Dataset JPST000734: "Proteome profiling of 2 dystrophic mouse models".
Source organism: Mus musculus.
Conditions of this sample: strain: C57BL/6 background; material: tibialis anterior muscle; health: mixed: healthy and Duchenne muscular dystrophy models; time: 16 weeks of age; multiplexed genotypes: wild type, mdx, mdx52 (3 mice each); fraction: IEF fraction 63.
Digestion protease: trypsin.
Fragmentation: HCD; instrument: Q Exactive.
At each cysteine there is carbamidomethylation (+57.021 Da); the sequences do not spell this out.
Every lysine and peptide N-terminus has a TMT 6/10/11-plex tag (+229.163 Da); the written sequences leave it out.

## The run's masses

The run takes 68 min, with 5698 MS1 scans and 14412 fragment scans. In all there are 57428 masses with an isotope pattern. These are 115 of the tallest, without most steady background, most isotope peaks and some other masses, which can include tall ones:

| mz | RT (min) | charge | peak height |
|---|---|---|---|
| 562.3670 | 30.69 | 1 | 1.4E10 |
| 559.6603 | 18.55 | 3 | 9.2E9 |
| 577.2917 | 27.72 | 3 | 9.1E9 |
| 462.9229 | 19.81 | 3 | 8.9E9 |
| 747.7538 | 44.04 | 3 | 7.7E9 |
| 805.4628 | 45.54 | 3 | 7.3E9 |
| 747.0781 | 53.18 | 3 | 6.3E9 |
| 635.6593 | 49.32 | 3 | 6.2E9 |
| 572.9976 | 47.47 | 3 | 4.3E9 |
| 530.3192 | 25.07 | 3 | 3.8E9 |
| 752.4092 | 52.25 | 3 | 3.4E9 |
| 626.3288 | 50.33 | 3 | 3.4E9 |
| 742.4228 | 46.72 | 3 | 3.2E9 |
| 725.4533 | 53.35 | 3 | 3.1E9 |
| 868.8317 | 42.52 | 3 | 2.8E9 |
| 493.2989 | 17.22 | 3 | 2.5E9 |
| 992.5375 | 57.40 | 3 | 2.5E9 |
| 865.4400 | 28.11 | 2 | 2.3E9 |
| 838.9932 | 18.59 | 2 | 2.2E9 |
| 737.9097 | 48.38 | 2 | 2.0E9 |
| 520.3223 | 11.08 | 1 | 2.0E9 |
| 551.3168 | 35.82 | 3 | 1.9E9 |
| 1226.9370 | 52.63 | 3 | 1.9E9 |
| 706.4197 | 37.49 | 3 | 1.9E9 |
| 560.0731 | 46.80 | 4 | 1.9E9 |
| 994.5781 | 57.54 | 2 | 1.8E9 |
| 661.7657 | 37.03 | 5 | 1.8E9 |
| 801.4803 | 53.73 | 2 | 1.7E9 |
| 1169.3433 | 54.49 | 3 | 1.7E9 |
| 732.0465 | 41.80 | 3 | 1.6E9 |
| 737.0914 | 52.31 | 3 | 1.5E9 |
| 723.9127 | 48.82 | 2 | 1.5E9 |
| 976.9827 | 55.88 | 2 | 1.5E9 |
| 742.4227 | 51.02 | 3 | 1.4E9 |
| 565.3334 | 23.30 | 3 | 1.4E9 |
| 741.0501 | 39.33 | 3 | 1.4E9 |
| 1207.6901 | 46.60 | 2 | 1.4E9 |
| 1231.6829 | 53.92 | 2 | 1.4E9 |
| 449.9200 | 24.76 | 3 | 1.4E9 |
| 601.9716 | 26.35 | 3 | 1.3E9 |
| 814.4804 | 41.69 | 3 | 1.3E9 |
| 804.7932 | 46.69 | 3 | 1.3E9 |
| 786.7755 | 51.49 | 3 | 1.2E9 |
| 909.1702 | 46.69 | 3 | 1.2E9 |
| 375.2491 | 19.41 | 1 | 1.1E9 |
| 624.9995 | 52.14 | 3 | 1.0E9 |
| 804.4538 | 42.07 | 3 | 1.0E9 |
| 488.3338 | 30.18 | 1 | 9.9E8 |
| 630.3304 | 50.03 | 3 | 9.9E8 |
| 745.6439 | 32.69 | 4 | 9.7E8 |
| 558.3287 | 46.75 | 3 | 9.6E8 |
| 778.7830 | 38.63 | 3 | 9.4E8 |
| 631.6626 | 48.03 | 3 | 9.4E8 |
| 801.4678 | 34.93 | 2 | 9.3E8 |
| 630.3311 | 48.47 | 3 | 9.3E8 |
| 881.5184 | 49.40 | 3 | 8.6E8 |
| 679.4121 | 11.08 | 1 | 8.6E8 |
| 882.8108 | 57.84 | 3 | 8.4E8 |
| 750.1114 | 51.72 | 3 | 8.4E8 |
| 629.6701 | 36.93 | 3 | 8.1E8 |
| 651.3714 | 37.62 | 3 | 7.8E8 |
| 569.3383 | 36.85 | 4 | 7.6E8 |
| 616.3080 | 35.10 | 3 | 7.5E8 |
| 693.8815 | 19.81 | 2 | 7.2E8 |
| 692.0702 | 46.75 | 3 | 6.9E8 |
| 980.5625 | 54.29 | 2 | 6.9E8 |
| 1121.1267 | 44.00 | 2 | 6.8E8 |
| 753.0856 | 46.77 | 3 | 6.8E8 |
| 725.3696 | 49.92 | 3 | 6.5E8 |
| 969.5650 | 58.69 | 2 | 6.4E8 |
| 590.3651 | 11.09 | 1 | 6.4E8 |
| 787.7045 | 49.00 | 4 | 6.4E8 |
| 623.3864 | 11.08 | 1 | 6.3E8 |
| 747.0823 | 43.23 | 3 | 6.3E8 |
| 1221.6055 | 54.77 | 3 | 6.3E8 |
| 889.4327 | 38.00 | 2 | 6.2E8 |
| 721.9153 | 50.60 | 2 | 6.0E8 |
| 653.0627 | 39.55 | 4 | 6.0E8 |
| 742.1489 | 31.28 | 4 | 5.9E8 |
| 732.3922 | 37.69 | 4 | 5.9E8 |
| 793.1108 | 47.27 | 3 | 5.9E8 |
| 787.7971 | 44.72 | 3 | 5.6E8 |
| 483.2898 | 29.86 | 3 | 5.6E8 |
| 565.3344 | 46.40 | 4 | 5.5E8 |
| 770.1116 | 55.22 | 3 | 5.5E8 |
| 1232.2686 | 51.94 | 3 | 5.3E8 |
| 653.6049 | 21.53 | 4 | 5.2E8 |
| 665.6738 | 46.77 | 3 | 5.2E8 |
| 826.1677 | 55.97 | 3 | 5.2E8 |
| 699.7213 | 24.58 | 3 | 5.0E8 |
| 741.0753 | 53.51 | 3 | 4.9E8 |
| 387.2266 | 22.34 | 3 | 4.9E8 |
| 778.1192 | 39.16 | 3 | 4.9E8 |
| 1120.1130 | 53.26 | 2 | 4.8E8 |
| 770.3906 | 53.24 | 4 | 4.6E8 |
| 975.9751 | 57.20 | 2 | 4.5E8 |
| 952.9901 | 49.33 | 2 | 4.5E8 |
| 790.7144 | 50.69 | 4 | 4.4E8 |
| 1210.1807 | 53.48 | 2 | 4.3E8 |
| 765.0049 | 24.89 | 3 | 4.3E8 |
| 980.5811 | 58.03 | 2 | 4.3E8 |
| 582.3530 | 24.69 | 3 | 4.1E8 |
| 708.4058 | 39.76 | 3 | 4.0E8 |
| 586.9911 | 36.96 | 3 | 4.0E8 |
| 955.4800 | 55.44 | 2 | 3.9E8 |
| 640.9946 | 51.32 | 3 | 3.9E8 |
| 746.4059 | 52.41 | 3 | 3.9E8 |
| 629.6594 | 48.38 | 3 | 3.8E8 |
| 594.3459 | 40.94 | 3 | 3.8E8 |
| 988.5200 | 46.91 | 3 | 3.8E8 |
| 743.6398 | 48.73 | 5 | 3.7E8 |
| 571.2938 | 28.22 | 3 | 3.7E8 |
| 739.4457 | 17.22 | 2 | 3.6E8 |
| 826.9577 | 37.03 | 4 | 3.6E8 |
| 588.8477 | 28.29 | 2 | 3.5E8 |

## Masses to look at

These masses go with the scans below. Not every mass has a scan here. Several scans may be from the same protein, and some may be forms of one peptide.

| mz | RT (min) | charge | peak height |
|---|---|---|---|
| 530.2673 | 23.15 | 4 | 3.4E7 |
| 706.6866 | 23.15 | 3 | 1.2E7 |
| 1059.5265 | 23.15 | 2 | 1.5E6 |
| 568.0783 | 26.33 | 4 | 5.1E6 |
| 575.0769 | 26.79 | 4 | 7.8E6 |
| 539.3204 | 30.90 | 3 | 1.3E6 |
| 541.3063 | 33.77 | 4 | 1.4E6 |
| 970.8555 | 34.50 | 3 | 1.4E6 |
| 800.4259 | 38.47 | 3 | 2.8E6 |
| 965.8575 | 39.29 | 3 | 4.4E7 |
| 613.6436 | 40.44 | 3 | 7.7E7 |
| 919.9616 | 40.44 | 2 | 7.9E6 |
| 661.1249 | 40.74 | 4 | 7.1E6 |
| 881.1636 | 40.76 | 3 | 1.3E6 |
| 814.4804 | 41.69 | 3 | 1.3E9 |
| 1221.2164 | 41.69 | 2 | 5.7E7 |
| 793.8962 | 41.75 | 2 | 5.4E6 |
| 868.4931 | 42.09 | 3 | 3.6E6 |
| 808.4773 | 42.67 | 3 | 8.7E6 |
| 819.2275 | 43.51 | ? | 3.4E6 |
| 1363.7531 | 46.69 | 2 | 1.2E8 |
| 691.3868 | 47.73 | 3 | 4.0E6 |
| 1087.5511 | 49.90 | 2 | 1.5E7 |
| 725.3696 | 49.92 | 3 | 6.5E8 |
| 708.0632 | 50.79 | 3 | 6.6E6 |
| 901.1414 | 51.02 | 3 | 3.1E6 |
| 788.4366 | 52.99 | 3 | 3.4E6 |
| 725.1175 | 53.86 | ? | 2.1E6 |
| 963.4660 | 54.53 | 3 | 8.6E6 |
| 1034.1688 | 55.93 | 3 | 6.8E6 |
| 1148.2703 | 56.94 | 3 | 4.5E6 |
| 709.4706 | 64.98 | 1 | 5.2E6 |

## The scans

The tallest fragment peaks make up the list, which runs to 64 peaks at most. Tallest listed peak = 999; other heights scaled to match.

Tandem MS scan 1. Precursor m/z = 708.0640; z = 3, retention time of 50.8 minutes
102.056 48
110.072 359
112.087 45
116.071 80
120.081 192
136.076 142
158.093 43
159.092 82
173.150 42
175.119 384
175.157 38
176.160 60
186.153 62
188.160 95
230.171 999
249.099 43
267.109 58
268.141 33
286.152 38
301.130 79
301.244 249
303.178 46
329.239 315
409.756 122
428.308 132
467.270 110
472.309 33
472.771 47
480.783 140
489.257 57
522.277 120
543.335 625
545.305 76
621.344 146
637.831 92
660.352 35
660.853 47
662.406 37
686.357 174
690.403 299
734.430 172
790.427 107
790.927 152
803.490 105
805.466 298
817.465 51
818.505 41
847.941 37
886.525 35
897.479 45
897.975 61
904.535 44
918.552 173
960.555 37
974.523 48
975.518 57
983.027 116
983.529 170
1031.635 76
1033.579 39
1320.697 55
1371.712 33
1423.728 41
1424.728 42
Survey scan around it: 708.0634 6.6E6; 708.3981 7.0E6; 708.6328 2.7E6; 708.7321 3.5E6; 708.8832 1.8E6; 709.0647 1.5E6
Labelled peaks:
* 102.056 = immonium E
* 112.087 = immonium R-NH3
* 120.081 = immonium F
* 158.093 = y1-NH3+
* 159.092 = immonium W
* 175.119 = y1+
* 230.171 = tag ion
* 286.152 = y2-NH3+
* 301.244 = a1+
* 303.178 = y2+
* 329.239 = b1+
* 428.308 = b2+
* 472.309 = internal NK
* 480.783 = y5++
* 489.257 = y3+
* 543.335 = b3+
* 545.305 = y6++
* 660.352 = y8++
* 660.853 = y8++ isotope
* 662.406 = a4+
* 690.403 = b4+
* 790.427 = y10++
* 790.927 = y10++ isotope
* 803.490 = b5+
* 817.465 = b10++
* 847.941 = y11++
* 886.525 = b6-H2O+
* 897.479 = y12++
* 897.975 = y12++ isotope
* 904.535 = b6+
* 960.555 = y5+
* 1033.579 = b7+
Best hit: VVDFLTEENKWQR (firm)
Protein: Titin (Ttn, A2ASS6)

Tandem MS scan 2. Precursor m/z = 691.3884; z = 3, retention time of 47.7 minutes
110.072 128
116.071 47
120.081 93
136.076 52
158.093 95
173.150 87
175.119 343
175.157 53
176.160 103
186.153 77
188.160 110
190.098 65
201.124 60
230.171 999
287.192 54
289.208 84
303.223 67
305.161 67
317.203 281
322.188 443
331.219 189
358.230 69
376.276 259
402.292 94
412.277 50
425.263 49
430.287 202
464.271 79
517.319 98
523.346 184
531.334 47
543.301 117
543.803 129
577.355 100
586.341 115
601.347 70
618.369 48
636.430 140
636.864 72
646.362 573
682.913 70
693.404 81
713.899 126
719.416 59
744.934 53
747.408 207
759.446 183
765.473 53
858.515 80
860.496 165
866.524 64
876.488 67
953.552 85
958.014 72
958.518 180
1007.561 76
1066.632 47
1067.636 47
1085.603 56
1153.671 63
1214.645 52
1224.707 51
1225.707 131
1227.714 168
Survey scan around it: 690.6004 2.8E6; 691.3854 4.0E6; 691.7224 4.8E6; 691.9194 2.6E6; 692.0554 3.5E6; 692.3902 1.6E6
Labelled peaks:
* 120.081 = immonium F
* 136.076 = immonium Y
* 158.093 = y1-NH3+
* 175.119 = y1+
* 230.171 = tag ion
* 303.223 = a1+
* 305.161 = y2-NH3+
* 322.188 = y2+
* 331.219 = b1+
* 402.292 = a2+
* 412.277 = b2-H2O+
* 430.287 = b2+
* 531.334 = b3+
* 543.301 = y7++
* 543.803 = y7++ isotope
* 618.369 = a4+
* 646.362 = b4+
* 713.899 = y10++
* 759.446 = b5+
* 858.515 = b6+
* 1085.603 = y7+
* 1214.645 = y8+
Best hit: TVTDLVEGGKYEFR (firm)
Protein: Titin (Ttn, A2ASS6)

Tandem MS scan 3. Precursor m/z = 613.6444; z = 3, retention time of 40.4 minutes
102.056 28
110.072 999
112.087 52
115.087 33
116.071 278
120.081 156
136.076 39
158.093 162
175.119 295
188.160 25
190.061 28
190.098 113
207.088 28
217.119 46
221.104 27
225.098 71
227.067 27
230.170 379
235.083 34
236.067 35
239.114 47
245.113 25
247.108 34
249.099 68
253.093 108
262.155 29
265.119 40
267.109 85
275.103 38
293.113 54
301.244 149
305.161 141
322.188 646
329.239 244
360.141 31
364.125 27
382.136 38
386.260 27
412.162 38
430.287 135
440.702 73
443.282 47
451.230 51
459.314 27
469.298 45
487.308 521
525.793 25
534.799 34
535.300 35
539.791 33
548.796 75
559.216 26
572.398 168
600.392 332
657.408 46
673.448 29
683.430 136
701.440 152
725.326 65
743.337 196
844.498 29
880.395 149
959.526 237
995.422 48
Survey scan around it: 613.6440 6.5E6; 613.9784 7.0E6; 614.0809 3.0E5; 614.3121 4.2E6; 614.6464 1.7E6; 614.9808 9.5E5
Labelled peaks:
* 102.056 = immonium E
* 110.072 = immonium H
* 112.087 = immonium R-NH3
* 120.081 = immonium F
* 136.076 = immonium Y
* 158.093 = y1-NH3+
* 175.119 = y1+
* 217.119 = internal TE[Methyl]-CO
* 225.098 = internal DH-CO
* 230.170 = tag ion
* 239.114 = internal HE-CO
* 245.113 = internal TE[Methyl]
* 249.099 = internal HE-H2O
* 253.093 = internal DH
* 265.119 = internal EY-CO
* 267.109 = internal HE
* 275.103 = internal EY-H2O
* 293.113 = internal EY
* 301.244 = a1+
* 305.161 = y2-NH3+
* 322.188 = y2+
* 329.239 = b1+
* 360.141 = internal TE[Methyl]D
* 364.125 = internal DHE-H2O
* 382.136 = internal DHE
* 430.287 = b2+
* 440.702 = y6++
* 451.230 = y3+
* 459.314 = a3+
* 469.298 = b3-H2O+
* 487.308 = b3+
* 539.791 = b8-H2O++
* 548.796 = b8++
* 559.216 = internal HEYE
* 572.398 = a4+
* 600.392 = b4+
* 673.448 = a5+
* 683.430 = b5-H2O+
* 701.440 = b5+
* 725.326 = y5-H2O+
* 743.337 = y5+
* 844.498 = b6+
* 880.395 = y6+
* 959.526 = b7+
* 995.422 = y7+
Best hit: VTGLTE[Methyl]DHEYEFR (good)
Protein: Titin (Ttn, A2ASS6)

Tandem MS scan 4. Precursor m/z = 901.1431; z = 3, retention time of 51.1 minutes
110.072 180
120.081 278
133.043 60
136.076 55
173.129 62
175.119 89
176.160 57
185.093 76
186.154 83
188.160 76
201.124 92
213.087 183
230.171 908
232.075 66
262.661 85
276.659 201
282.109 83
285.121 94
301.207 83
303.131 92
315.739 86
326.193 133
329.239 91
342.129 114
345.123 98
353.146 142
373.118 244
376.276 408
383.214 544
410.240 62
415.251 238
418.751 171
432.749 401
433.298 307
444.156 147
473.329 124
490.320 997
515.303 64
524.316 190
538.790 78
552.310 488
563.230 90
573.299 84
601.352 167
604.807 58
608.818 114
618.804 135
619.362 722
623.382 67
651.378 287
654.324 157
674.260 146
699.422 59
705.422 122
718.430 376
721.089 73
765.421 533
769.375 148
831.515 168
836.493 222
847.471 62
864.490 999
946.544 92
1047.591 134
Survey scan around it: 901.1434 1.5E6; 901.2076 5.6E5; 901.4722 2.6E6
Labelled peaks:
* 110.072 = immonium H
* 120.081 = immonium F
* 133.043 = immonium C(cam)
* 173.129 = internal TV-CO
* 185.093 = internal PD-CO
* 201.124 = internal TV
* 213.087 = internal PD
* 230.171 = tag ion
* 232.075 = internal CA
* 276.659 = b3++
* 301.207 = b1+
* 326.193 = b4++
* 373.118 = internal PDC
* 376.276 = y1+
* 383.214 = b5++
* 410.240 = internal VNVP
* 415.251 = b2+
* 432.749 = b6++
* 433.298 = y2+
* 444.156 = internal PDCA
* 490.320 = y3+
* 524.316 = a3+
* 538.790 = b8++
* 552.310 = b3+
* 601.352 = y4-H2O+
* 618.804 = b9++
* 619.362 = y4+
* 623.382 = a4+
* 651.378 = b4+
* 654.324 = b10++
* 718.430 = y5+
* 765.421 = b5+
* 769.375 = b12-H2O++
* 831.515 = y6+
* 836.493 = a6+
* 847.471 = b6-NH3+
* 864.490 = b6+
* 946.544 = y7+
* 1047.591 = y8+
Best hit: ANHVNVPDCAFTVTDLVEGGK (firm)
Protein: Titin (Ttn, A2ASS6)

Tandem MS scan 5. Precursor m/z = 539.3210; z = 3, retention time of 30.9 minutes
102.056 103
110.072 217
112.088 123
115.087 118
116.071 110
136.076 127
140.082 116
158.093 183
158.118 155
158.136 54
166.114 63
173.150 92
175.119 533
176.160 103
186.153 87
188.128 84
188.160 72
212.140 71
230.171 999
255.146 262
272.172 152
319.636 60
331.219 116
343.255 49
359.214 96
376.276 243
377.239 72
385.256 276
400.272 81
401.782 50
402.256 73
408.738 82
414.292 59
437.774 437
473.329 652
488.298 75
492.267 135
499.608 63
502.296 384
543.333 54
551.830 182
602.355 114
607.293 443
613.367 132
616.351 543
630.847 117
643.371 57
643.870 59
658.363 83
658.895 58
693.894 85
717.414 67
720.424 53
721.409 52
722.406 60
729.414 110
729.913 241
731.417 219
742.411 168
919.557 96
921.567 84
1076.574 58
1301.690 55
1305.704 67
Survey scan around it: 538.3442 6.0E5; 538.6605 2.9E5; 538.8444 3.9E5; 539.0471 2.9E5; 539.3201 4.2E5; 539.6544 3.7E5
Labelled peaks:
* 102.056 = immonium E
* 112.088 = immonium R-NH3
* 158.093 = y1-NH3+
* 175.119 = y1+
* 230.171 = tag ion
* 255.146 = y2-NH3+
* 272.172 = y2+
* 331.219 = b1+
* 385.256 = y3+
* 402.256 = b2+
* 437.774 = b4++
* 502.296 = b5++
* 551.830 = b6++
* 613.367 = y5+
* 616.351 = b7++
* 643.371 = y9++
* 643.870 = y9++ isotope
* 742.411 = y6+
Best hit: TAKDEVELPR (firm)
Protein: Titin (Ttn, A2ASS6)

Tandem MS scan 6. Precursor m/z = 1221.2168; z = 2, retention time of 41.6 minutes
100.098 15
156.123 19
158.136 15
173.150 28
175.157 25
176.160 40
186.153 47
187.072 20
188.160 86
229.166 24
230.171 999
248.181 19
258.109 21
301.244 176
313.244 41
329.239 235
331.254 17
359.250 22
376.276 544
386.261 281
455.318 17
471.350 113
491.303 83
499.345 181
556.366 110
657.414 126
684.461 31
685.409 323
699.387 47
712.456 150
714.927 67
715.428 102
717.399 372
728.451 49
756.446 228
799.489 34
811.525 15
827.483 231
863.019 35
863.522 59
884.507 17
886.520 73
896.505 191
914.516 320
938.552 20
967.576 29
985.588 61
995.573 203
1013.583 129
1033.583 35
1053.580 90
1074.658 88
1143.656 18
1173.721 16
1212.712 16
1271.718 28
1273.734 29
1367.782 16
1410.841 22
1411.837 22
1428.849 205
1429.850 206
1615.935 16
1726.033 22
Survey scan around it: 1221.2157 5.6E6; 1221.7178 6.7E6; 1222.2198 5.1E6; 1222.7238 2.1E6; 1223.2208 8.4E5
Labelled peaks:
* 187.072 = internal GE
* 230.171 = tag ion
* 258.109 = internal GEA
* 301.244 = a1+
* 329.239 = b1+
* 359.250 = y1-NH3+
* 376.276 = y1+
* 386.261 = b2+
* 455.318 = internal KP
* 471.350 = a3+
* 491.303 = y2+
* 499.345 = b3+
* 556.366 = b4+
* 657.414 = a5+
* 685.409 = b5+
* 699.387 = y4-H2O+
* 712.456 = internal PGTVK
* 714.927 = y9++
* 715.428 = y9++ isotope
* 717.399 = y4+
* 728.451 = a6+
* 756.446 = b6+
* 799.489 = a7+
* 827.483 = b7+
* 863.019 = b14++
* 863.522 = b14++ isotope
* 886.520 = a8+
* 896.505 = b8-H2O+
* 914.516 = b8+
* 985.588 = a9+
* 995.573 = b9-H2O+
* 1013.583 = b9+
* 1033.583 = b17++
* 1074.658 = y5+
* 1173.721 = y6+
* 1212.712 = precursor-NH3++
* 1367.782 = b13+
* 1410.841 = y9-H2O+
* 1411.837 = y9-H2O+ isotope
* 1428.849 = y9+
* 1429.850 = y9+ isotope
Best hit: VGLGEAASVPGTVKPEDK (firm)
Protein: Titin (Ttn, A2ASS6)

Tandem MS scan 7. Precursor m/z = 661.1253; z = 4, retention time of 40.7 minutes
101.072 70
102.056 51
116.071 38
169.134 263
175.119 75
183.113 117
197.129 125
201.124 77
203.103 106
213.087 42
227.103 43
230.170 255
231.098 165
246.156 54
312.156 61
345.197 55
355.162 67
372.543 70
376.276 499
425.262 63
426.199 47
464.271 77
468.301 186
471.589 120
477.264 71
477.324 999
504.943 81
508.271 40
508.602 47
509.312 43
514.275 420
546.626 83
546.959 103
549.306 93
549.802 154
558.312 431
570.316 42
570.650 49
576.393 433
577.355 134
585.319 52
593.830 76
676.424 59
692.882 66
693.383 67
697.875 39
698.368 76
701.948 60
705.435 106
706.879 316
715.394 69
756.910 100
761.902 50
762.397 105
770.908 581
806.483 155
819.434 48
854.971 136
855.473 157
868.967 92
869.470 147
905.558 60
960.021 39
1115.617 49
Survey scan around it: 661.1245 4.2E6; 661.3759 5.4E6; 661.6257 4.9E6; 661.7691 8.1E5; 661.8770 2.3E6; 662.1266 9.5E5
Labelled peaks:
* 101.072 = immonium Q
* 102.056 = immonium E
* 169.134 = internal VP-CO
* 183.113 = internal VT-H2O
* 197.129 = internal VP
* 201.124 = internal VT
* 203.103 = internal TE-CO
* 213.087 = internal PD
* 227.103 = internal PE
* 230.170 = tag ion
* 231.098 = internal TE
* 312.156 = internal VPD
* 345.197 = b1+
* 355.162 = internal PEQ
* 372.543 = b7+++
* 376.276 = y1+
* 426.199 = internal APEQ
* 471.589 = b10+++
* 477.324 = y2+
* 514.275 = b11+++
* 546.626 = b12+++
* 546.959 = b12+++ isotope
* 549.306 = b7-H2O++
* 549.802 = b7-NH3++
* 558.312 = b7++
* 576.393 = y3+
* 585.319 = b8-NH3++
* 593.830 = b8++
* 697.875 = b10-H2O++
* 698.368 = b10-NH3++
* 705.435 = y4+
* 706.879 = b10++
* 761.902 = b11-H2O++
* 762.397 = b11-NH3++
* 770.908 = b11++
* 806.483 = y5+
* 819.434 = b12++
* 868.967 = b13++
* 869.470 = b13++ isotope
* 905.558 = y6+
* 960.021 = b15-H2O++
* 1115.617 = b7+
Best hit: DRFRVPDAPEQPVVTEVTK (firm)
Protein: Titin (Ttn, A2ASS6)

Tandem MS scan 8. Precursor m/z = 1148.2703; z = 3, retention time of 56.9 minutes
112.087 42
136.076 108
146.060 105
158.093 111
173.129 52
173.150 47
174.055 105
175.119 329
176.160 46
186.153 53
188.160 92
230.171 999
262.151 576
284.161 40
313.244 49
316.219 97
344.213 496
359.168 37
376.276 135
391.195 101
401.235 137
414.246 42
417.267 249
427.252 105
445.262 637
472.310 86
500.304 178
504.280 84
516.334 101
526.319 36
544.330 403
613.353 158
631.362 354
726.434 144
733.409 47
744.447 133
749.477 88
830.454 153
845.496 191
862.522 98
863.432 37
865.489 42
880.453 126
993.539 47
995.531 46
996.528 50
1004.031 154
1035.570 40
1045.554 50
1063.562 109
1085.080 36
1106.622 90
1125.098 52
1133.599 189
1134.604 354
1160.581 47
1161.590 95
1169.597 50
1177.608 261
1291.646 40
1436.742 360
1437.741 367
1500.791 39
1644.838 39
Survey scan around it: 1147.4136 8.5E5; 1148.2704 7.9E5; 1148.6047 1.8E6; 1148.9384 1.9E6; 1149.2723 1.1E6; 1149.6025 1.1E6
Labelled peaks:
* 112.087 = immonium R-NH3
* 136.076 = immonium Y
* 158.093 = y1-NH3+
* 175.119 = y1+
* 230.171 = tag ion
* 262.151 = y2+
* 316.219 = a1+
* 344.213 = b1+
* 391.195 = y3+
* 417.267 = a2+
* 427.252 = b2-H2O+
* 445.262 = b2+
* 504.280 = y4+
* 516.334 = a3+
* 526.319 = b3-H2O+
* 544.330 = b3+
* 613.353 = b4-H2O+
* 631.362 = b4+
* 726.434 = b5-H2O+
* 733.409 = internal PKYD
* 744.447 = b5+
* 845.496 = b6+
* 863.432 = y7-NH3+
* 880.453 = y7+
* 993.539 = y8+
* 995.531 = b13-NH3++
* 1004.031 = b13++
* 1035.570 = a7+
* 1045.554 = b7-H2O+
* 1063.562 = b7+
* 1085.080 = y17++
* 1106.622 = y9+
* 1125.098 = y18-NH3++
* 1133.599 = y18++
* 1160.581 = b8-NH3+
* 1177.608 = b8+
* 1436.742 = y13+
* 1437.741 = y13+ isotope
Best hit: NTVSLTW[Dioxidation]NPPKYDGGSEIINYVLESR (good)
Protein: Titin (Ttn, A2ASS6)

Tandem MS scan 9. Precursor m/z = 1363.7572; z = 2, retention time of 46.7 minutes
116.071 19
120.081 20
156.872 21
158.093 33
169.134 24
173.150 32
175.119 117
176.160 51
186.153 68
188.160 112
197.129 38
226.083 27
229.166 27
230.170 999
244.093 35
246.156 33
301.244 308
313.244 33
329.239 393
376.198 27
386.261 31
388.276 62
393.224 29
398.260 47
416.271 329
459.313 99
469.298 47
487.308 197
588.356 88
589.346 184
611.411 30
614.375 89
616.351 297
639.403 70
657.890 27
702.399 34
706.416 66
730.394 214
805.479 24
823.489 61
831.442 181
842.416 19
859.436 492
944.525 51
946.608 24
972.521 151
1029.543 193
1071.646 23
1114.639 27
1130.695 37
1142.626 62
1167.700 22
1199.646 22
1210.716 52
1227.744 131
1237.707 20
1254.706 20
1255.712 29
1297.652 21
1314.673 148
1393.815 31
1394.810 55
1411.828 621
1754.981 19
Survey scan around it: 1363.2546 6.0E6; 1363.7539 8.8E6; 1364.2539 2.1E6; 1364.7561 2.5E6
Labelled peaks:
* 120.081 = immonium F
* 158.093 = y1-NH3+
* 169.134 = internal PV-CO
* 175.119 = y1+
* 197.129 = internal PV
* 226.083 = internal EN-H2O
* 230.170 = tag ion
* 244.093 = internal EN
* 246.156 = y2+
* 301.244 = a1+
* 329.239 = b1+
* 376.198 = y3-NH3+
* 388.276 = a2+
* 393.224 = y3+
* 398.260 = b2-H2O+
* 416.271 = b2+
* 459.313 = a3+
* 469.298 = b3-H2O+
* 487.308 = b3+
* 588.356 = a4+
* 589.346 = y5+
* 616.351 = b4+
* 639.403 = internal PPSK
* 702.399 = a5+
* 706.416 = y11++
* 730.394 = b5+
* 823.489 = internal PSPPSK
* 831.442 = a6+
* 842.416 = b6-NH3+
* 859.436 = b6+
* 944.525 = a7+
* 946.608 = y6+
* 972.521 = b7+
* 1029.543 = b8+
* 1114.639 = a9+
* 1130.695 = y8+
* 1142.626 = b9+
* 1199.646 = b10+
* 1210.716 = y9-NH3+
* 1227.744 = y9+
* 1297.652 = b11-NH3+
* 1314.673 = b11+
* 1393.815 = y11-H2O+
* 1394.810 = y11-NH3+
* 1411.828 = y11+
Best hit: VSAENEIGIGDPSPPSKPVFAR isolated at M+1 (firm)
Protein: Titin (Ttn, A2ASS6)

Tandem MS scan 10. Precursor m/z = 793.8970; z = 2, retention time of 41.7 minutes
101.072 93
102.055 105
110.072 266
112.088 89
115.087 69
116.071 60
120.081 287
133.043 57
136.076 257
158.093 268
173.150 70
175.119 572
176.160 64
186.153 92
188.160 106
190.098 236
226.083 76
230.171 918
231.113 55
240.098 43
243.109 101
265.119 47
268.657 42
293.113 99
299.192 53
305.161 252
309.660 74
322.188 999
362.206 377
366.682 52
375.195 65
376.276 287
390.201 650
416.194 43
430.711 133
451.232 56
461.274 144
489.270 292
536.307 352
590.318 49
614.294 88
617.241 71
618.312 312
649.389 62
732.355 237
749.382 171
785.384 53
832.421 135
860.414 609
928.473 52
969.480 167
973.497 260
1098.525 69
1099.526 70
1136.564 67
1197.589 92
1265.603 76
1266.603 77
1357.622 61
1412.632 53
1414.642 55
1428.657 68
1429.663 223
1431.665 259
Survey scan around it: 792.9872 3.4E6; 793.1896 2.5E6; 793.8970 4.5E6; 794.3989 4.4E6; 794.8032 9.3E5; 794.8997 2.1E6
Labelled peaks:
* 101.072 = immonium Q
* 102.055 = immonium E
* 112.088 = immonium R-NH3
* 120.081 = immonium F
* 133.043 = immonium C(cam)
* 136.076 = immonium Y
* 158.093 = y1-NH3+
* 175.119 = y1+
* 230.171 = tag ion
* 243.109 = internal NQ
* 265.119 = internal YE-CO
* 293.113 = internal YE
* 305.161 = y2-NH3+
* 322.188 = y2+
* 362.206 = a1+
* 390.201 = b1+
* 451.232 = y3+
* 461.274 = a2+
* 489.270 = b2+
* 590.318 = a3+
* 614.294 = y4+
* 618.312 = b3+
* 732.355 = b4+
* 785.384 = precursor-NH3++
* 832.421 = a5+
* 860.414 = b5+
* 969.480 = y7+
* 973.497 = b6+
* 1098.525 = y8+
* 1099.526 = y8+ isotope
* 1136.564 = b7+
* 1197.589 = y9+
* 1265.603 = b8+
* 1266.603 = b8+ isotope
Best hit: CVENQIYEFR (firm)
Protein: Titin (Ttn, A2ASS6)

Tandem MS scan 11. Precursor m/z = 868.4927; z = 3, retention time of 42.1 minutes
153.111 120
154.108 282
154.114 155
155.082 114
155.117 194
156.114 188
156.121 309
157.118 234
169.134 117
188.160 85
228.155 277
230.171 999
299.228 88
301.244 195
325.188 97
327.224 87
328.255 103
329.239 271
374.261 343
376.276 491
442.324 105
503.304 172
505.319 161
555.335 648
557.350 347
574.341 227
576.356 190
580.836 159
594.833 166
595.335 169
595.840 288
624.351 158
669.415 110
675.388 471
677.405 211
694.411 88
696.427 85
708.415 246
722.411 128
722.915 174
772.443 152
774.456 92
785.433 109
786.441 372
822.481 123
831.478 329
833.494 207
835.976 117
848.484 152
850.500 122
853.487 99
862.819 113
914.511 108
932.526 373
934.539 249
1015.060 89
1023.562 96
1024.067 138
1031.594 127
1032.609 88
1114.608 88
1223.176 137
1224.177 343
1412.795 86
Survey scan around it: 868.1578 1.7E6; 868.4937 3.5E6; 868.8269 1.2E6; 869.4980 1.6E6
Labelled peaks:
* 230.171 = tag ion
* 301.244 = a1+
* 329.239 = b1+
* 376.276 = y1+
* 442.324 = b2+
* 505.319 = y2+
* 557.350 = b3+
* 574.341 = y3+
* 595.840 = b9++
* 624.351 = b10++
* 675.388 = y4+
* 696.427 = b4-NH3+
* 774.456 = y5+
* 850.500 = b6-NH3+
* 862.819 = precursor-NH3+++
Best hit: VLDRPGPPEGPLAVSDVTS[Dehydrated]EK (good)
Protein: Titin (Ttn, A2ASS6)

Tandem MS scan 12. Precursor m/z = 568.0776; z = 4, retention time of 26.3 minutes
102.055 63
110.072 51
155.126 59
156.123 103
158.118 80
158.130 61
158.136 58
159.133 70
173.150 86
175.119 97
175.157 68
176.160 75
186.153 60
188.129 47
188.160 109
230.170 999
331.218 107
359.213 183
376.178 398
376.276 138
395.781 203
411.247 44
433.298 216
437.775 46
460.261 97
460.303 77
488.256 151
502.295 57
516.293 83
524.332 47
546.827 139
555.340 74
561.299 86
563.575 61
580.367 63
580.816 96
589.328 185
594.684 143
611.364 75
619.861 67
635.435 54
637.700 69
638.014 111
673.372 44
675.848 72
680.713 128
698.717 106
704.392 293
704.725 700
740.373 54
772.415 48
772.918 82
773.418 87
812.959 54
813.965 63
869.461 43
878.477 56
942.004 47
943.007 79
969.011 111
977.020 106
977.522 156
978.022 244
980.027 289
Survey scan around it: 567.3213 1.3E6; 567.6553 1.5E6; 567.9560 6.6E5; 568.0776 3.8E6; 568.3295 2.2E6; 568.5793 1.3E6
Labelled peaks:
* 102.055 = immonium E
* 230.170 = tag ion
* 331.218 = a1+
* 359.213 = b1+
* 376.276 = y1+
* 395.781 = y3++
* 433.298 = y2+
* 460.261 = a2+
* 460.303 = y4++
* 488.256 = b2+
* 516.293 = b5++
* 546.827 = y5-NH3++
* 555.340 = y5++
* 563.575 = precursor-H2O++++
* 580.816 = b6++
* 594.684 = y9+++
* 619.861 = y6++
* 637.700 = y10+++
* 673.372 = internal EGKE
* 675.848 = b7++
* 740.373 = b8++
Best hit: EEGKEEW[Trp->Kynurenin]EKGK (good)
Protein: Titin (Ttn, A2ASS6)

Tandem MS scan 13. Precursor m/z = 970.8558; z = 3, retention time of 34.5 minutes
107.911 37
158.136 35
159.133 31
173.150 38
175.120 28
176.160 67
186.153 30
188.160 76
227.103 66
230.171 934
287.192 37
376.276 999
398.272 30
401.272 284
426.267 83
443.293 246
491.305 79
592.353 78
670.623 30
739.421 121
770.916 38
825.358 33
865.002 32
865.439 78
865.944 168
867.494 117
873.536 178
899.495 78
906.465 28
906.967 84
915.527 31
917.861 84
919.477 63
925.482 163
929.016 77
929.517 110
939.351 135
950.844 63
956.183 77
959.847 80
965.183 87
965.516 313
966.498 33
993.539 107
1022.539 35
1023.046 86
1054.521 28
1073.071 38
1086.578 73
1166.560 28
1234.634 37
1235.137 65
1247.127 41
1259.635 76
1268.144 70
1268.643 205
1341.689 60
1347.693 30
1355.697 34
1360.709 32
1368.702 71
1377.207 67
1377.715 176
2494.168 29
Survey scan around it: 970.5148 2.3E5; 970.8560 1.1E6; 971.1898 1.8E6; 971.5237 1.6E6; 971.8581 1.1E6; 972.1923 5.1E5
Labelled peaks:
* 230.171 = tag ion
* 287.192 = b1+
* 376.276 = y1+
* 426.267 = b2-NH3+
* 443.293 = b2+
* 491.305 = y2+
* 592.353 = y3+
* 739.421 = y4+
* 770.916 = y9++
* 867.494 = b6+
* 906.465 = y11-H2O++
* 906.967 = y11-NH3++
* 925.482 = y6+
* 929.016 = b12++
* 929.517 = b12++ isotope
* 965.183 = precursor-NH3+++
* 993.539 = b13++
* 1022.539 = y13++
* 1054.521 = y7+
* 1086.578 = b15++
* 1234.634 = y17++
* 1235.137 = y17++ isotope
* 1259.635 = b18-NH3++
* 1268.144 = b18++
* 1268.643 = b18++ isotope
Best hit: GRPTPEITW[Oxidation]SKEEGEFTDK (fair)
Protein: Titin (Ttn, A2ASS6), if the peptide is right

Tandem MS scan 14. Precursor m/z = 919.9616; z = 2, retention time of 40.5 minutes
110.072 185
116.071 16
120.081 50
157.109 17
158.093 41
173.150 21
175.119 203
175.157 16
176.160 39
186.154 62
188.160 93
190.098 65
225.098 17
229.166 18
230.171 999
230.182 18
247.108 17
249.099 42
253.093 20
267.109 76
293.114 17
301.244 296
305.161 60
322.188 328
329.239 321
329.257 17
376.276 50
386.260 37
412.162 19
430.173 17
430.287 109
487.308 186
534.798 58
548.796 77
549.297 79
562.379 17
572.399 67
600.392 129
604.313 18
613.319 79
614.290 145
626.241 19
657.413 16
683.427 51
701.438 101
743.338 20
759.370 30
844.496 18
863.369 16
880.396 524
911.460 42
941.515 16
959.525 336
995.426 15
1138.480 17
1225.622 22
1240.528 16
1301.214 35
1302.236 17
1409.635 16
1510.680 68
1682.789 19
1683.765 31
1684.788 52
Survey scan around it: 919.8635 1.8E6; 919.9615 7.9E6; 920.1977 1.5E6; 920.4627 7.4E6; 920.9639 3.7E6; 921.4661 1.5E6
Same neutral mass as scan 3, at another charge and at about the same time. Recurring here: that scan's b6+, b7+, b8++, y1+, y2+, y5+, y6+ and y7+.
Labelled peaks:
* 110.072 = immonium H
* 120.081 = immonium F
* 157.109 = y1-H2O+
* 158.093 = y1-NH3+
* 175.119 = y1+
* 225.098 = internal DH-CO
* 230.171 = tag ion
* 249.099 = internal HE-H2O
* 253.093 = internal DH
* 267.109 = internal HE
* 293.114 = internal EY
* 301.244 = a1+
* 305.161 = y2-NH3+
* 322.188 = y2+
* 329.239 = b1+
* 412.162 = internal HEY-H2O
* 430.173 = internal HEY
* 430.287 = b2+
* 487.308 = b3+
* 548.796 = b8++
* 549.297 = b8++ isotope
* 572.399 = a4+
* 600.392 = b4+
* 604.313 = b9-H2O++
* 613.319 = b9++
* 614.290 = y4+
* 683.427 = b5-H2O+
* 701.438 = b5+
* 743.338 = y5+
* 759.370 = b11++
* 844.496 = b6+
* 863.369 = y6-NH3+
* 880.396 = y6+
* 941.515 = b7-H2O+
* 959.525 = b7+
* 995.426 = y7+
* 1138.480 = y8+
* 1225.622 = b9+
* 1409.635 = y11+
* 1510.680 = y12+
Best hit: VTGLTE[Methyl]DHEYEFR (good)
Protein: Titin (Ttn, A2ASS6)

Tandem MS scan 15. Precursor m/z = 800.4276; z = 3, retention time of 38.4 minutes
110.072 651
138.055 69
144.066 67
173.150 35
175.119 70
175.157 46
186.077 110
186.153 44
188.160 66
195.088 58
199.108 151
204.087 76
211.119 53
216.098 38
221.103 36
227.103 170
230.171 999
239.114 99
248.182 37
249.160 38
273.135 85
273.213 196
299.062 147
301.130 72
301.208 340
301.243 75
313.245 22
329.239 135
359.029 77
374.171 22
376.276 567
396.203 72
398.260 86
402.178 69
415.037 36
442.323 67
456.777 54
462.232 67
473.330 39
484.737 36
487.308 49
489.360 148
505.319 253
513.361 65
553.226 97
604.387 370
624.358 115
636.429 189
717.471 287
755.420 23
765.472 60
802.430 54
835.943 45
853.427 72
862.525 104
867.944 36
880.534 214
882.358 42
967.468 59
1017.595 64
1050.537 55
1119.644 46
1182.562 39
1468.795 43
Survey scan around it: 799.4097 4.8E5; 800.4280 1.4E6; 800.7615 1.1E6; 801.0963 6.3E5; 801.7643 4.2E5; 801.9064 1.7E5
Labelled peaks:
* 110.072 = immonium H
* 199.108 = internal PE-CO
* 211.119 = internal TH-CO
* 216.098 = internal SQ
* 221.103 = internal TH-H2O
* 227.103 = internal PE
* 230.171 = tag ion
* 239.114 = internal TH
* 273.135 = internal HY-CO
* 273.213 = a1+
* 301.130 = internal HY
* 301.208 = b1+
* 376.276 = y1+
* 398.260 = b2+
* 402.178 = internal THY
* 487.308 = y2-H2O+
* 505.319 = y2+
* 553.226 = internal PPEND
* 604.387 = y3+
* 624.358 = b4+
* 717.471 = y4+
* 853.427 = b6+
* 862.525 = y5-H2O+
* 880.534 = y5+
* 967.468 = b8+
* 1017.595 = y6+
* 1182.562 = b10+
Best hit: APPENDGGSQVTHYIVEK (firm)
Protein: Titin (Ttn, A2ASS6)

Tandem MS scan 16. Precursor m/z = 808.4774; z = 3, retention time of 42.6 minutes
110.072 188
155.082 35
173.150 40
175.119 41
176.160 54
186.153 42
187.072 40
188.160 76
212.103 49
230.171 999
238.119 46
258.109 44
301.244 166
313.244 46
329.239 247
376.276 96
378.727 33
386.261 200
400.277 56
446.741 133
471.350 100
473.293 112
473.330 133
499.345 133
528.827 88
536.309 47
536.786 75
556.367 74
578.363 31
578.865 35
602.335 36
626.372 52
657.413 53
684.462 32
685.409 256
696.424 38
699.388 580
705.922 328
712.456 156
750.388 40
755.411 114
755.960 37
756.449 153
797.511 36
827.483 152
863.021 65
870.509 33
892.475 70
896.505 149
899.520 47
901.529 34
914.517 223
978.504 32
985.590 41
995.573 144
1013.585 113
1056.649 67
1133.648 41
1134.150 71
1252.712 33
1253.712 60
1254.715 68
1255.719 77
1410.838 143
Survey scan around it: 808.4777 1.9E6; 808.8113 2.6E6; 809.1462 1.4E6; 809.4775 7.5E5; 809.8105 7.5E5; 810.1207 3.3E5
Compared with scan 6, this peptide measures about 18.01 Da lighter. Shared peaks include scan 6's b4+, b5+, b6+, b7+, b8+, b9+, b14++ and y1+. Moved by the same mass, divided by the ion's charge: that scan's y2+ to 473.293, y4+ to 699.388, y5+ to 1056.649, y9+ to 1410.838, y9++ to 705.922.
Labelled peaks:
* 155.082 = internal PG
* 187.072 = internal GE
* 230.171 = tag ion
* 258.109 = internal GEA
* 301.244 = a1+
* 329.239 = b1+
* 376.276 = y1+
* 386.261 = b2+
* 471.350 = a3+
* 473.293 = y2+
* 499.345 = b3+
* 528.827 = y5++
* 556.367 = b4+
* 578.363 = y6++
* 578.865 = y6++ isotope
* 602.335 = y3+
* 657.413 = a5+
* 685.409 = b5+
* 699.388 = y4+
* 705.922 = y9++
* 712.456 = internal PGTVK
* 756.449 = b6+
* 827.483 = b7+
* 863.021 = b14++
* 896.505 = b8-H2O+
* 914.517 = b8+
* 985.590 = a9+
* 995.573 = b9-H2O+
* 1013.585 = b9+
* 1056.649 = y5+
* 1410.838 = y9+
Best hit: VGLGEAASVPGTVKPED[Dehydrated]K (good)
Protein: Titin (Ttn, A2ASS6)

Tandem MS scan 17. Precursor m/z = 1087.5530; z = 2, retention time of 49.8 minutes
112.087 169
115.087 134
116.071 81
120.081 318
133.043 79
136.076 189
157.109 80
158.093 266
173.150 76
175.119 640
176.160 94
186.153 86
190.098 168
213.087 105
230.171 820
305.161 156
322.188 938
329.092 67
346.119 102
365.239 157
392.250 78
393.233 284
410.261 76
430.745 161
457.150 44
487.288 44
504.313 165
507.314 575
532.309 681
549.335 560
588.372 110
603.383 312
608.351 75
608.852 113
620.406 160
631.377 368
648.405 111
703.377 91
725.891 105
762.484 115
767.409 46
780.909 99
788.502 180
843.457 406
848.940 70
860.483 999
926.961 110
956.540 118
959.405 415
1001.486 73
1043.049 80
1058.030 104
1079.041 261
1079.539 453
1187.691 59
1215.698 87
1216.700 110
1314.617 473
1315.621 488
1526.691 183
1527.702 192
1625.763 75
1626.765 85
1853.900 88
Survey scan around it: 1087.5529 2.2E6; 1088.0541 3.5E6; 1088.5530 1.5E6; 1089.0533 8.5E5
Labelled peaks:
* 112.087 = immonium R-NH3
* 120.081 = immonium F
* 133.043 = immonium C(cam)
* 136.076 = immonium Y
* 157.109 = y1-H2O+
* 158.093 = y1-NH3+
* 175.119 = y1+
* 213.087 = internal PD
* 230.171 = tag ion
* 305.161 = y2-NH3+
* 322.188 = y2+
* 346.119 = internal GCQ
* 365.239 = a1+
* 393.233 = b1+
* 532.309 = b2-NH3+
* 549.335 = b2+
* 608.351 = b8++
* 620.406 = a3+
* 631.377 = b3-NH3+
* 648.405 = b3+
* 780.909 = b11++
* 843.457 = b5-NH3+
* 860.483 = b5+
* 926.961 = b13++
* 956.540 = b6-NH3+
* 959.405 = y7+
* 1079.041 = precursor-NH3++
* 1079.539 = precursor-NH3++ isotope
* 1215.698 = b8+
* 1216.700 = b8+ isotope
* 1314.617 = y10+
* 1315.621 = y10+ isotope
* 1526.691 = y12+
* 1527.702 = y12+ isotope
* 1625.763 = y13+
* 1626.765 = y13+ isotope
Best hit: YRVPDLLEGCQYEFR (firm)
Protein: Titin (Ttn, A2ASS6)

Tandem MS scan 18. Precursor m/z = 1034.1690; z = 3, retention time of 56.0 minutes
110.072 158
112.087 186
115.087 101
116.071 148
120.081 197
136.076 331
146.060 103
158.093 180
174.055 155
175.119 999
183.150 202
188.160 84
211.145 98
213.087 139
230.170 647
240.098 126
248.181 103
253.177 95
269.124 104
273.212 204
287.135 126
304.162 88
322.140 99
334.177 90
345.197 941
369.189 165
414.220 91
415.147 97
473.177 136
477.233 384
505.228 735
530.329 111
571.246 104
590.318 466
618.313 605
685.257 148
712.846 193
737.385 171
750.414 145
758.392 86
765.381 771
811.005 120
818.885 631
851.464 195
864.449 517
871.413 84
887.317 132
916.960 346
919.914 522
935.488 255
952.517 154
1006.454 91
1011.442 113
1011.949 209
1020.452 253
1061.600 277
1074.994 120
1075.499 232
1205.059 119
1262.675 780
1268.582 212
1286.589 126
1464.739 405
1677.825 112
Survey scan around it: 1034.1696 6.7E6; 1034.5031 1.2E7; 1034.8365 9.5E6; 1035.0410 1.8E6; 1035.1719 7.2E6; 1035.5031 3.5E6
Labelled peaks:
* 112.087 = immonium R-NH3
* 120.081 = immonium F
* 136.076 = immonium Y
* 158.093 = y1-NH3+
* 175.119 = y1+
* 183.150 = internal PI-CO
* 211.145 = internal PI
* 213.087 = internal PD
* 230.170 = tag ion
* 287.135 = y2-NH3+
* 304.162 = y2+
* 322.140 = internal TGY
* 334.177 = internal GYL
* 345.197 = b1+
* 369.189 = internal DRP
* 415.147 = internal PDSD
* 477.233 = a2+
* 505.228 = b2+
* 530.329 = y4+
* 590.318 = a3+
* 618.313 = b3+
* 712.846 = b9++
* 737.385 = a4+
* 750.414 = y6+
* 765.381 = b4+
* 818.885 = b11++
* 851.464 = y7+
* 864.449 = b5+
* 916.960 = y17++
* 919.914 = b13++
* 935.488 = b6+
* 1011.442 = b16-H2O++
* 1011.949 = b16-NH3++
* 1020.452 = b16++
* 1061.600 = y9+
* 1074.994 = y19-NH3++
* 1075.499 = y19-NH3++ isotope
* 1262.675 = y12+
* 1268.582 = b8+
* 1464.739 = y14+
Best hit: DCIFVAW[Dioxidation]DRPDSDGGSPITGYLIER (good)
Protein: Titin (Ttn, A2ASS6)

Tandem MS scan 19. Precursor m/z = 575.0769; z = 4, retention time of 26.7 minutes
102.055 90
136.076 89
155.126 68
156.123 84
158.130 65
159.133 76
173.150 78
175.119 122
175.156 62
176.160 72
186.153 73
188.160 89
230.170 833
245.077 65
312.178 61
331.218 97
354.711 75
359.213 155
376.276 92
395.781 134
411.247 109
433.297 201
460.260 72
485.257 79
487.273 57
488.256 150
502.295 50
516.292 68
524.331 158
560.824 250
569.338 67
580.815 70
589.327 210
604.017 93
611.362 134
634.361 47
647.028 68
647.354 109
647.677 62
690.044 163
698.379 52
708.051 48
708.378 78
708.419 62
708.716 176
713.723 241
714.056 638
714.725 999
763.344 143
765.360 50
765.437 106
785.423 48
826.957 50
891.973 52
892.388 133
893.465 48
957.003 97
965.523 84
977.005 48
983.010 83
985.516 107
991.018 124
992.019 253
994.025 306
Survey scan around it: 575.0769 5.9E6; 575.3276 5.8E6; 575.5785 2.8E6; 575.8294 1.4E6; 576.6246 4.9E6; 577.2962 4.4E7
Relative to scan 12, the neutral mass is about 28.00 Da heavier. Recurring here: scan 12's b1+, b2+, b5++, b6++, y1+, y2+ and y3++. Shifted by that mass, divided by the ion's charge: that scan's y5++ to 569.338, y9+++ to 604.017, y10+++ to 647.028.
Labelled peaks:
* 102.055 = immonium E
* 230.170 = tag ion
* 331.218 = a1+
* 359.213 = b1+
* 376.276 = y1+
* 395.781 = y3++
* 433.297 = y2+
* 460.260 = a2+
* 488.256 = b2+
* 516.292 = b5++
* 560.824 = y5-NH3++
* 569.338 = y5++
* 580.815 = b6++
* 604.017 = y9+++
* 647.028 = y10+++
* 698.379 = y7++
Best hit: EEGKEEW[Dioxidation]EKGK (good)
Protein: Titin (Ttn, A2ASS6)

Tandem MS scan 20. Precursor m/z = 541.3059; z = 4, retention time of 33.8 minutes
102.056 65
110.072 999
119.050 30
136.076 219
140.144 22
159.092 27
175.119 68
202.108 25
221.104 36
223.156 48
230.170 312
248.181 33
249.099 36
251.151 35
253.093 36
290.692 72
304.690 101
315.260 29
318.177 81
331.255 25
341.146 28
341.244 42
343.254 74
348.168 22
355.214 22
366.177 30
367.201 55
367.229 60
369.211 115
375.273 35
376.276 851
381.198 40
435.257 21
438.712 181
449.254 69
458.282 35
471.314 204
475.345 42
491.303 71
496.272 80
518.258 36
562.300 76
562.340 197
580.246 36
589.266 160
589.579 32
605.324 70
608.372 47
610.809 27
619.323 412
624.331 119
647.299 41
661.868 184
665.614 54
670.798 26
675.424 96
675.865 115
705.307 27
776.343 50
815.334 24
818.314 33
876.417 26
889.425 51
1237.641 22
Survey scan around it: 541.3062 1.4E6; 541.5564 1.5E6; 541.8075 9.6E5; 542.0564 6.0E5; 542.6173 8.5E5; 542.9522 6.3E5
Labelled peaks:
* 102.056 = immonium E
* 110.072 = immonium H
* 223.156 = internal LH-CO
* 230.170 = tag ion
* 251.151 = internal LH
* 315.260 = a1+
* 341.146 = internal PEN
* 343.254 = b1+
* 376.276 = y1+
* 449.254 = b6++
* 458.282 = b2+
* 491.303 = y2+
* 562.300 = b8++
* 562.340 = y3+
* 610.809 = b9-NH3++
* 619.323 = b9++
* 675.424 = y4+
* 675.865 = b10++
* 1237.641 = b9+
Best hit: IDRPGEPENLHIADK (firm)
Protein: Titin (Ttn, A2ASS6)

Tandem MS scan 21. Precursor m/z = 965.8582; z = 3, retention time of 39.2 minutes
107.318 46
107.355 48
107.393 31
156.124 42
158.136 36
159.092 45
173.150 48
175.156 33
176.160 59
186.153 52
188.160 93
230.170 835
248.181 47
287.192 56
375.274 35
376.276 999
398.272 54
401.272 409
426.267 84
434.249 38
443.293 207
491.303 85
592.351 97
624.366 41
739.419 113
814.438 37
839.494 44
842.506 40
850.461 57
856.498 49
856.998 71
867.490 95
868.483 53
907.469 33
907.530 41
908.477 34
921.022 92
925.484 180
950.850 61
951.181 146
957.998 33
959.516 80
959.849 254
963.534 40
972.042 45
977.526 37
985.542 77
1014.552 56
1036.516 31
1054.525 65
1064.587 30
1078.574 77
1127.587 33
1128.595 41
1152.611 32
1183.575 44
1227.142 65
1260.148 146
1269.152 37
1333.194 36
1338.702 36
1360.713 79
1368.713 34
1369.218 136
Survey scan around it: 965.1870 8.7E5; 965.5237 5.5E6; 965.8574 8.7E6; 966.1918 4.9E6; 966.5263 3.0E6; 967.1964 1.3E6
Labelled peaks:
* 159.092 = immonium W
* 230.170 = tag ion
* 287.192 = b1+
* 376.276 = y1+
* 426.267 = b2-NH3+
* 434.249 = b6++
* 443.293 = b2+
* 491.303 = y2+
* 592.351 = y3+
* 624.366 = b4-NH3+
* 739.419 = y4+
* 814.438 = y10++
* 839.494 = a6+
* 850.461 = b6-NH3+
* 856.498 = b11++
* 856.998 = b11++ isotope
* 867.490 = b6+
* 907.469 = y11++
* 921.022 = b12++
* 925.484 = y6+
* 957.998 = y12++
* 959.516 = precursor-H2O+++
* 959.849 = precursor-NH3+++
* 985.542 = b13++
* 1036.516 = y7-H2O+
* 1054.525 = y7+
* 1064.587 = b8-NH3+
* 1078.574 = b15++
* 1127.587 = y15++
* 1183.575 = y8+
* 1260.148 = b18++
Best hit: GRPTPEITWSKEEGEFTDK isolated at M+1 (firm)
Protein: Titin (Ttn, A2ASS6)

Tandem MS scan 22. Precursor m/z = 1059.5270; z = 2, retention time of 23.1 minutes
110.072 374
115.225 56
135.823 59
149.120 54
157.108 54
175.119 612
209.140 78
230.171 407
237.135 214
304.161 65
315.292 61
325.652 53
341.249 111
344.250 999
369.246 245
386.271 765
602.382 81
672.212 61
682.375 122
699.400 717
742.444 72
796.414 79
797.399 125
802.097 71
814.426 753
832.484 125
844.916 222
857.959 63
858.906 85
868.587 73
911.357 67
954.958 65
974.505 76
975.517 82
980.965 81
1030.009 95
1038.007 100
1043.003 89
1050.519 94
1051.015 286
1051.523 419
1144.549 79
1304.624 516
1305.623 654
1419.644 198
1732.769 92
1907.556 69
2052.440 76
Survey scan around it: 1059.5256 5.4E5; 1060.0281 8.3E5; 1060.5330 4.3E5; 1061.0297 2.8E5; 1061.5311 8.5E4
Labelled peaks:
* 110.072 = immonium H
* 157.108 = y1-H2O+
* 175.119 = y1+
* 209.140 = internal HV-CO
* 230.171 = tag ion
* 237.135 = internal HV
* 304.161 = y2+
* 386.271 = b1+
* 682.375 = b4-NH3+
* 699.400 = b4+
* 796.414 = b5-H2O+
* 797.399 = b5-NH3+
* 814.426 = b5+
* 974.505 = y8+
* 975.517 = y8+ isotope
* 1050.519 = precursor-H2O++
* 1051.015 = precursor-NH3++
* 1051.523 = precursor-NH3++ isotope
* 1144.549 = b9+
* 1304.624 = y12+
* 1305.623 = y12+ isotope
* 1419.644 = y13+
* 1732.769 = y16+
Best hit: RPTDDGGSEITGYHVER (good)
Protein: Titin (Ttn, A2ASS6)

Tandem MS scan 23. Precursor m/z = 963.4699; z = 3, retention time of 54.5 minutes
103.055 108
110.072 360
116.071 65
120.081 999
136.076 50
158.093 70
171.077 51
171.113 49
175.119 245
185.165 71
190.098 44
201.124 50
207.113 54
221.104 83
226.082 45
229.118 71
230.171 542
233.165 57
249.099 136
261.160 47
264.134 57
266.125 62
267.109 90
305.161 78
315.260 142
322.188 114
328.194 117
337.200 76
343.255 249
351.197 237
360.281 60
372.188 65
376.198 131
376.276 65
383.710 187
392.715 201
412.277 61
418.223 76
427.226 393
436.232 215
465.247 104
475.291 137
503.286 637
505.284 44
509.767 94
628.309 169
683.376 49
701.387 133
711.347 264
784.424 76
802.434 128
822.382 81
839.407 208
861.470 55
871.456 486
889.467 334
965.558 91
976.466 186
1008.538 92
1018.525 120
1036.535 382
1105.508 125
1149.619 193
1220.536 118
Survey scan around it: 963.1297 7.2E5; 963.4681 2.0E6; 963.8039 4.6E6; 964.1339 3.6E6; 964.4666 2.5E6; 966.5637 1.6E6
Labelled peaks:
* 110.072 = immonium H
* 120.081 = immonium F
* 136.076 = immonium Y
* 158.093 = y1-NH3+
* 175.119 = y1+
* 201.124 = internal VE-CO
* 229.118 = internal VE
* 230.171 = tag ion
* 233.165 = internal FL-CO
* 249.099 = internal EH-H2O
* 261.160 = internal FL
* 266.125 = internal HQ
* 267.109 = internal EH
* 305.161 = y2-NH3+
* 315.260 = a1+
* 322.188 = y2+
* 343.255 = b1+
* 465.247 = y3+
* 475.291 = a2+
* 503.286 = b2+
* 628.309 = y4+
* 683.376 = b4-H2O+
* 701.387 = b4+
* 711.347 = y5-CH4SO+
* 784.424 = b5-H2O+
* 802.434 = b5+
* 839.407 = y6-CH4SO+
* 861.470 = a6+
* 871.456 = b6-H2O+
* 889.467 = b6+
* 976.466 = y7-CH4SO+
* 1008.538 = a7+
* 1018.525 = b7-H2O+
* 1036.535 = b7+
* 1105.508 = y8-CH4SO+
* 1149.619 = b8+
* 1220.536 = y9-CH4SO+
Best hit: LCPTTSFLVENLDEHQM[Oxidation]YE[Methyl]FR (good)
Protein: Titin (Ttn, A2ASS6)

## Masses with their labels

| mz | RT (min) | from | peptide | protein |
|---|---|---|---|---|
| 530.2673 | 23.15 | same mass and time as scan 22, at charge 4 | RPTDDGGSEITGYHVER | Ttn |
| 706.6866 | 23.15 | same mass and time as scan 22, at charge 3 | RPTDDGGSEITGYHVER | Ttn |
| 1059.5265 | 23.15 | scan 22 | RPTDDGGSEITGYHVER | Ttn |
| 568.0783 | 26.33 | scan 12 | EEGKEEW[Trp->Kynurenin]EKGK | Ttn |
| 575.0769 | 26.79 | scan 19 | EEGKEEW[Dioxidation]EKGK | Ttn |
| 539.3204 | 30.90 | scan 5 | TAKDEVELPR | Ttn |
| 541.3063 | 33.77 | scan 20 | IDRPGEPENLHIADK | Ttn |
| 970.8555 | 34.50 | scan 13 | GRPTPEITW[Oxidation]SKEEGEFTDK (uncertain) | Ttn, if the peptide is right |
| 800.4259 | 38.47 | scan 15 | APPENDGGSQVTHYIVEK | Ttn |
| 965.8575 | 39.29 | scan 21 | GRPTPEITWSKEEGEFTDK isolated at M+1 | Ttn |
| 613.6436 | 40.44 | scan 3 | VTGLTE[Methyl]DHEYEFR | Ttn |
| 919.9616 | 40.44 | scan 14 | VTGLTE[Methyl]DHEYEFR | Ttn |
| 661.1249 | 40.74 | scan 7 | DRFRVPDAPEQPVVTEVTK | Ttn |
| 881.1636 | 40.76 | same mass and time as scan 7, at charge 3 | DRFRVPDAPEQPVVTEVTK | Ttn |
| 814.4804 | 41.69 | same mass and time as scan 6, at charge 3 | VGLGEAASVPGTVKPEDK | Ttn |
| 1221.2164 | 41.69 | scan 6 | VGLGEAASVPGTVKPEDK | Ttn |
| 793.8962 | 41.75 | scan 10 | CVENQIYEFR | Ttn |
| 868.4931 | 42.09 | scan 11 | VLDRPGPPEGPLAVSDVTS[Dehydrated]EK | Ttn |
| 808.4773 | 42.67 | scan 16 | VGLGEAASVPGTVKPED[Dehydrated]K | Ttn |
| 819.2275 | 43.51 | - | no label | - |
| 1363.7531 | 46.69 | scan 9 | VSAENEIGIGDPSPPSKPVFAR isolated at M+1 | Ttn |
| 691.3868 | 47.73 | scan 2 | TVTDLVEGGKYEFR | Ttn |
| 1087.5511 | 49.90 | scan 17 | YRVPDLLEGCQYEFR | Ttn |
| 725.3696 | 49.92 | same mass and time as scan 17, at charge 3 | YRVPDLLEGCQYEFR | Ttn |
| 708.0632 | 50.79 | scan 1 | VVDFLTEENKWQR | Ttn |
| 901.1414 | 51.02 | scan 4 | ANHVNVPDCAFTVTDLVEGGK | Ttn |
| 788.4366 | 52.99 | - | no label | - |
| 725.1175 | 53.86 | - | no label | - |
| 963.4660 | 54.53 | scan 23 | LCPTTSFLVENLDEHQM[Oxidation]YE[Methyl]FR | Ttn |
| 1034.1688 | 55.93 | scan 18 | DCIFVAW[Dioxidation]DRPDSDGGSPITGYLIER | Ttn |
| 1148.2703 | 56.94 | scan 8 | NTVSLTW[Dioxidation]NPPKYDGGSEIINYVLESR | Ttn |
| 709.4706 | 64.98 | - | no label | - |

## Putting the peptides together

- Scans 1, 2, 3, 4, 5, 6, 7, 8, 9, 10, 11, 12, 14, 15, 16, 17, 18, 19, 20, 21, 22 and 23: 19 peptides of Titin (Ttn, A2ASS6). These scans cover residues 17137-17157, 18250-18260, 18520-18545, 18796-18814, 18860-18896, 19887-19901, 19954-19963, 20509-20526, 20895-20919, 21708-21720, 22112-22136, 22383-22399, 23340-23360, 25404-25413, 25669-25681, 25790-25807 and 25839-25857 of its 35213 residues. Scan 13 may belong here too.